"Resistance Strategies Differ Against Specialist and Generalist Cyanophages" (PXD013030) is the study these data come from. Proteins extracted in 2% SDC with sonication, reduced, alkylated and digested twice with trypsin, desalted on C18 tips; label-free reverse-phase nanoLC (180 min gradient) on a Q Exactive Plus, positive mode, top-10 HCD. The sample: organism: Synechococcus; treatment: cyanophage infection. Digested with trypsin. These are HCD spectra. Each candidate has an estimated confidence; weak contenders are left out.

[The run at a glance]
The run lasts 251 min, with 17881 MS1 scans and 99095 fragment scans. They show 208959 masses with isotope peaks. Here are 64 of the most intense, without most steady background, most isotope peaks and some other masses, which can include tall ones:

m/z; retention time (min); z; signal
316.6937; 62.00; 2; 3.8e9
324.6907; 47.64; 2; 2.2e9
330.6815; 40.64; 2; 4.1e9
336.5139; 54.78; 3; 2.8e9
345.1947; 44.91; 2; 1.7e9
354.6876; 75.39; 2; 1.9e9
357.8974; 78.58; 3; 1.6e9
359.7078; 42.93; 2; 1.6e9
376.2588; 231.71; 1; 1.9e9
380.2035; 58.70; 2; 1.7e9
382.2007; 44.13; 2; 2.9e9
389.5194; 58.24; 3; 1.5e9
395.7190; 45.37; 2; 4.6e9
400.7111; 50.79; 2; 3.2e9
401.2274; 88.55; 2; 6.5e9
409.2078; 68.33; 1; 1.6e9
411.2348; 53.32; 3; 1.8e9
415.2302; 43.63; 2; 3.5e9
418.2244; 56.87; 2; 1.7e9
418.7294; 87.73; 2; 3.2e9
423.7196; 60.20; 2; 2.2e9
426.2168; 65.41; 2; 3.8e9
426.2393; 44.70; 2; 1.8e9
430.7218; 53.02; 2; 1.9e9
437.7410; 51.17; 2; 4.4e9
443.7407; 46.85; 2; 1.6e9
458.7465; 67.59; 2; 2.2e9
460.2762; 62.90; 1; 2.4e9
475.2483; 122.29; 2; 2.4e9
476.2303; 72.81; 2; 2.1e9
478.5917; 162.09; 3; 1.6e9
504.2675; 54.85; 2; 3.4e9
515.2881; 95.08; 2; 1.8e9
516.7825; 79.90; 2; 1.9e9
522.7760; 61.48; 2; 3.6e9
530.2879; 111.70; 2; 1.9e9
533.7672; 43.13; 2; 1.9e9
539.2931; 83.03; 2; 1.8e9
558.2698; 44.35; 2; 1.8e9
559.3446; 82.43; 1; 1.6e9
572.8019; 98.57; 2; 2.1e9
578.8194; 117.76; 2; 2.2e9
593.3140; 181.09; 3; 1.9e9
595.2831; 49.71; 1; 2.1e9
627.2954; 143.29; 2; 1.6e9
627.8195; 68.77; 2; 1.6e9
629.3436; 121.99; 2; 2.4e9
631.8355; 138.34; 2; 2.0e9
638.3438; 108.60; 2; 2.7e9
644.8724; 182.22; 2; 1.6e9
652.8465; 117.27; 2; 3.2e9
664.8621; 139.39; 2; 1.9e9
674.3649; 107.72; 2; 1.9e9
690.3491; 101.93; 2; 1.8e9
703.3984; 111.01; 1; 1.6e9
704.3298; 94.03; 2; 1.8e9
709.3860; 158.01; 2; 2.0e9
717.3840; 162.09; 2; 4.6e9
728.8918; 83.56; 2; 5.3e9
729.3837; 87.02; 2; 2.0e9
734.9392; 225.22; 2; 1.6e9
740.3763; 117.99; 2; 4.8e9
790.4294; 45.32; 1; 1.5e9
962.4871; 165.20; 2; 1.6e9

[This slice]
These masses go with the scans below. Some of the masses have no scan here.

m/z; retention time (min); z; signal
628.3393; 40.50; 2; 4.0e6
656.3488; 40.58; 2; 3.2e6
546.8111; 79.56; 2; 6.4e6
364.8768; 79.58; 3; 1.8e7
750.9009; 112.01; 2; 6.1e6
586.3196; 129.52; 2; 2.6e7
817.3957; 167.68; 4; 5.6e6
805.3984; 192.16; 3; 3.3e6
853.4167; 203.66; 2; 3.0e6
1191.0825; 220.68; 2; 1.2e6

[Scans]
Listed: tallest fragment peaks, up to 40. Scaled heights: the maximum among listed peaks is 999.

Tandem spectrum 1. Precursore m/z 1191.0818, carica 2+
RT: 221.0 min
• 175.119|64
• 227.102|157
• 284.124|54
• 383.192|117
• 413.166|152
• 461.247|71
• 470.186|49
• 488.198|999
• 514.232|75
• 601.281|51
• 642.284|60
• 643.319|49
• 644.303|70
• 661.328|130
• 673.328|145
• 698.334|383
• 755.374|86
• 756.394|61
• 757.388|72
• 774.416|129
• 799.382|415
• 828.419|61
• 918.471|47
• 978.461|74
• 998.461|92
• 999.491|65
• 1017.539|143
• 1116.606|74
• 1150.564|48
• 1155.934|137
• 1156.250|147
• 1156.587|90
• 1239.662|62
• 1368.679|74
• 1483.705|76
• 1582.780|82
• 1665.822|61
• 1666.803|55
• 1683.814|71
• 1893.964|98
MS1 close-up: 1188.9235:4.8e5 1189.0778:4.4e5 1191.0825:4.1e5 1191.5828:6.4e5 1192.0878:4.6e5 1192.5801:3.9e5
Fragment matches: 488.198: y5, 601.281: y6, 698.334: y7, 799.382: y8, 383.192: b4, 514.232: b5, 642.284: b6, 755.374: b7, 998.461: b9, 1368.679: b12, 1483.705: b13, 1582.780: b14, 1683.814: b15, 1893.964: b17, 470.186: y5-H2O, 1665.822: b15-H2O, 1666.803: b15-NH3, 227.102: int. PE, 284.124: int. PEG, 413.166: int. PEGE
Plausible peptides:
1. (pyro)-QSLAMQLNEKLEDVTPLPEGEG	99%

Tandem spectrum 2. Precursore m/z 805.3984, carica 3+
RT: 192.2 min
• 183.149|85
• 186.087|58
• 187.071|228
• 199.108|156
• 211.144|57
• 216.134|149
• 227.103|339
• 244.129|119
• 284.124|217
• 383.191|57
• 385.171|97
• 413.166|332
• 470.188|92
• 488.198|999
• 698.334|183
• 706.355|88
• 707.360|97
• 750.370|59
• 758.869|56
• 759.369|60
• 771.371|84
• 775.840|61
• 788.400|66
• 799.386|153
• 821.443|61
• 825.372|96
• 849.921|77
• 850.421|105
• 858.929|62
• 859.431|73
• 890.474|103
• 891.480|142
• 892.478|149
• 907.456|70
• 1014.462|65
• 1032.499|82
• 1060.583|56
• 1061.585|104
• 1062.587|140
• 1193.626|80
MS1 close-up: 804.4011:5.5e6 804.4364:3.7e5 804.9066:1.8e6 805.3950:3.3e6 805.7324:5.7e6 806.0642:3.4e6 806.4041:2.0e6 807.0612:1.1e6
Compared with scan 1, the neutral mass is about 33.02 Da heavier. Recurring here: that scan's y5, y7 and y8. Moved by the same mass: that scan's b7 to 788.400.
Fragment matches: 488.198: y5, 698.334: y7, 799.386: y8, 788.400: b7, 758.869: b13++, 858.929: b15++, 907.456: b16++, 187.071: y2-H2O, 470.188: y5-H2O, 383.191: b4-NH3, 771.371: b7-NH3, 1014.462: b9-NH3, 849.921: b15-H2O++, 850.421: b15-NH3++, 183.149: int. PL-CO, 199.108: int. TP, 211.144: int. PL, 227.103: int. PE, 284.124: int. PEG, 413.166: int. PEGE, 759.369: b13++ 13C, 859.431: b15++ 13C
Plausible peptides:
1. QSLAM(ox)QLNEKLEDVTPLPEGEG	90%

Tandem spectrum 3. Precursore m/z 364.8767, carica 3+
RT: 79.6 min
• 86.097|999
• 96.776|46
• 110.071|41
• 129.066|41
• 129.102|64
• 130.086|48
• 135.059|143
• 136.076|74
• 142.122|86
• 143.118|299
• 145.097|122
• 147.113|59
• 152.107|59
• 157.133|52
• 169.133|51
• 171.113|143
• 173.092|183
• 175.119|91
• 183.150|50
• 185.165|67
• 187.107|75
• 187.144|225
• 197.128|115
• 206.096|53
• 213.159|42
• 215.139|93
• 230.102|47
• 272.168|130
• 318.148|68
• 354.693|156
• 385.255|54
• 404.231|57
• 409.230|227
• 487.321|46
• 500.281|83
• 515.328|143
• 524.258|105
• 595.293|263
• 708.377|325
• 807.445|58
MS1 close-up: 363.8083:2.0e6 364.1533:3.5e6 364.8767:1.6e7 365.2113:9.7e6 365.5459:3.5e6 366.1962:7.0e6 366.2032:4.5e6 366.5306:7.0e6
Fragment matches: 175.119: y1, 272.168: y2, 409.230: y3, 524.258: y4, 595.293: y5, 708.377: y6, 354.693: y6++, 807.445: y7, 215.139: b2, 197.128: b2-H2O, 187.144: a2, 143.118: int. AV-CO, 145.097: int. TA-CO, 171.113: int. AV, 173.092: int. TA, 185.165: int. VL-CO, 213.159: int. VL, 86.097: Imm-L/I, 110.071: Imm-H
Plausible peptides:
1. LTAVLADHPR	99%

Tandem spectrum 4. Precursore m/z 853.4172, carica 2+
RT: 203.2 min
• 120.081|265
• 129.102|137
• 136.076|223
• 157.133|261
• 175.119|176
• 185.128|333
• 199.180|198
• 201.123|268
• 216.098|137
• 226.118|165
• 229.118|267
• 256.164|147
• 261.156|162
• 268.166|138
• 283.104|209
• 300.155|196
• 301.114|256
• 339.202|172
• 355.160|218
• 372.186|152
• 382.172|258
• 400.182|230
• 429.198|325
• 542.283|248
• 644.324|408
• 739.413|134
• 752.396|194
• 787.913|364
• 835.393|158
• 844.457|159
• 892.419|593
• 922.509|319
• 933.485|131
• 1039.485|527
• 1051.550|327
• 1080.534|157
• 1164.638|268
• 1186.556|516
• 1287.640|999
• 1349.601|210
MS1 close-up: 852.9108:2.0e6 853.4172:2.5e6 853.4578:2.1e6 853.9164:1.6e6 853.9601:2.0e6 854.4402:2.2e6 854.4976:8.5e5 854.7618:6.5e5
Fragment matches: 175.119: y1, 835.393: y7, 892.419: y8, 1039.485: y9, 1186.556: y10, 185.128: b2, 256.164: b3, 339.202: b4-H2O, 157.133: a2, 120.081: Imm-F, 136.076: Imm-Y
Plausible peptides:
1. ALATYFFGSEEAMIR	99%
Likely interfering peptide: DLAELIEHRPESLAL (2+, m/z 853.46): 229.118: b2, 300.155: b3, 429.198: b4, 542.283: b5, 922.509: y8, 1051.550: y9, 1164.638: y10

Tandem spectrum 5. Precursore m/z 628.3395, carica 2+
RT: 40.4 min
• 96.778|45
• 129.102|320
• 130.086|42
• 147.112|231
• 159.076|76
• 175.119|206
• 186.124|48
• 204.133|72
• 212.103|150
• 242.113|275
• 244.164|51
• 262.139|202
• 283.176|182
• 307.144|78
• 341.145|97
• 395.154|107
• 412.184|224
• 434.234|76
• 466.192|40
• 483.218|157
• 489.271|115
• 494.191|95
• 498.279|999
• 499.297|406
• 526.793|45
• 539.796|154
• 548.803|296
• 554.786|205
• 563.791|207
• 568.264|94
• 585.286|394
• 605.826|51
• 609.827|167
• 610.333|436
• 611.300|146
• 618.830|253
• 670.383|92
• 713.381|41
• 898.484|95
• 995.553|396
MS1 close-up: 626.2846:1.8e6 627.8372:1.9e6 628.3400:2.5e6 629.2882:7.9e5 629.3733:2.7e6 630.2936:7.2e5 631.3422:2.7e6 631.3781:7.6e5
Fragment matches: 147.112: y1, 262.139: y2, 585.286: y5, 713.381: y6, 995.553: y9, 498.279: y9++, 548.803: y10++, 159.076: b2, 670.383: b7, 554.786: b11++, 129.102: y1-H2O, 130.086: y1-NH3, 568.264: y5-NH3, 489.271: y9-H2O++, 539.796: y10-H2O++, 242.113: b3-H2O, 618.830: precursor-H2O++, 186.124: int. GK, 283.176: int. PGK
Plausible peptides:
1. ASTPGKKPPEDK selected as M+1	99%

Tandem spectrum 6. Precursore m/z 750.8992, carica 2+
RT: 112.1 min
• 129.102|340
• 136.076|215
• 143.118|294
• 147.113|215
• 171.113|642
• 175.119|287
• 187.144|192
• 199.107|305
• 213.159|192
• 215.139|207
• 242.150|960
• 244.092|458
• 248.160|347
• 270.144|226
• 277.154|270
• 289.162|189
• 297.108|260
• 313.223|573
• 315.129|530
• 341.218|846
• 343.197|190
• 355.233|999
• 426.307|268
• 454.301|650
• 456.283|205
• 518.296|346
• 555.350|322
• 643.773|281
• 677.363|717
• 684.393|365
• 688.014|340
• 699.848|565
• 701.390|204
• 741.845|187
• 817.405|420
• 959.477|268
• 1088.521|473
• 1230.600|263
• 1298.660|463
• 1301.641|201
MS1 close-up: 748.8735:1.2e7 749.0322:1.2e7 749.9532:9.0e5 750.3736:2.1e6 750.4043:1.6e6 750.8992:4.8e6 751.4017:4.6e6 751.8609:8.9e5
Fragment matches: 817.405: y9, 343.197: b3, 456.283: b4, 555.350: b5, 684.393: b6, 1298.660: b13, 242.150: y3-H2O
Plausible peptides:
1. DKVIVEPTSGNTGIA	90%

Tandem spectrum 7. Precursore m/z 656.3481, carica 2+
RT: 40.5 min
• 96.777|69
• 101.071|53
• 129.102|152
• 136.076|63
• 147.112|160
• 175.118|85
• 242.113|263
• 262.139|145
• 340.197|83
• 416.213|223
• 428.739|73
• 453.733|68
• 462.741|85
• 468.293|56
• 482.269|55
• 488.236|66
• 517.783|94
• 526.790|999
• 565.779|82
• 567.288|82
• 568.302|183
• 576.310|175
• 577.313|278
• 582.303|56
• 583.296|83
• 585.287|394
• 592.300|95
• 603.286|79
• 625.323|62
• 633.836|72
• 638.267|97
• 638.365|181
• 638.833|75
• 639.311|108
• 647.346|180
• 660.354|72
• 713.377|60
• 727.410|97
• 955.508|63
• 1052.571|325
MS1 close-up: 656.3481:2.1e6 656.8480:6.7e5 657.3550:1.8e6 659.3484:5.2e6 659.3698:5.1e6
Fragment matches: 147.112: y1, 262.139: y2, 488.236: y4, 585.287: y5, 713.377: y6, 955.508: y8, 1052.571: y9, 526.790: y9++, 577.313: y10++, 727.410: b7, 583.296: b11++, 129.102: y1-H2O, 517.783: y9-H2O++, 568.302: y10-H2O++, 242.113: b3-H2O, 647.346: precursor-H2O++, 340.197: int. PGK(cam), 468.293: int. PGK(cam)K
Plausible peptides:
1. ASTPGK(cam)KPPEDK	70%

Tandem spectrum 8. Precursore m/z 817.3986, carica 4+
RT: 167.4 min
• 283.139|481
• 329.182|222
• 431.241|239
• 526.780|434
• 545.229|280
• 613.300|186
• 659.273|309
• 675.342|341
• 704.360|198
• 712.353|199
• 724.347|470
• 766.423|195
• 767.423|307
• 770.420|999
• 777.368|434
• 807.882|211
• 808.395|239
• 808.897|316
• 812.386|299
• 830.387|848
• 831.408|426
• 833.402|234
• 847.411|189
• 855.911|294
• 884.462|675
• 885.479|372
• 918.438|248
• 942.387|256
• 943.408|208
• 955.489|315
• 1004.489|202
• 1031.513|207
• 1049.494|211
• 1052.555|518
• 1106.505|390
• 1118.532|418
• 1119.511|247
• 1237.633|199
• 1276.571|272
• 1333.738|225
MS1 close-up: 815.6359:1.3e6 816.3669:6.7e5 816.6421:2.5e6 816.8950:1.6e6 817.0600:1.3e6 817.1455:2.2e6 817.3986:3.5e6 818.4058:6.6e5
Fragment matches: 431.241: y3, 770.420: y6, 884.462: y7, 1052.555: y9, 526.780: y9++, 855.911: y15++, 329.182: b3, 830.387: b8, 777.368: b14++, 918.438: b17++, 1106.505: b20++, 847.411: y15-NH3++, 812.386: precursor-NH3++++, 283.139: int. PGQ, 724.347: int. PGKYFM
Plausible peptides:
1. AKEIADSDPGKYFMPGQFDNPANPEIHFK selected as M+3	90%

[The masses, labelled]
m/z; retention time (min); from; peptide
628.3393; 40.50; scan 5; ASTPGKKPPEDK selected as M+1
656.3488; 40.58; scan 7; ASTPGK(cam)KPPEDK (uncertain)
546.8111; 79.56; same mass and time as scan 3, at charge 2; LTAVLADHPR
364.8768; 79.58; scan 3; LTAVLADHPR
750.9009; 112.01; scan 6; DKVIVEPTSGNTGIA
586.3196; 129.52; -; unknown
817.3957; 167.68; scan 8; AKEIADSDPGKYFMPGQFDNPANPEIHFK selected as M+3
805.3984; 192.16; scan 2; QSLAM(ox)QLNEKLEDVTPLPEGEG
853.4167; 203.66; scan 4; ALATYFFGSEEAMIR
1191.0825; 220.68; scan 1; (pyro)-QSLAMQLNEKLEDVTPLPEGEG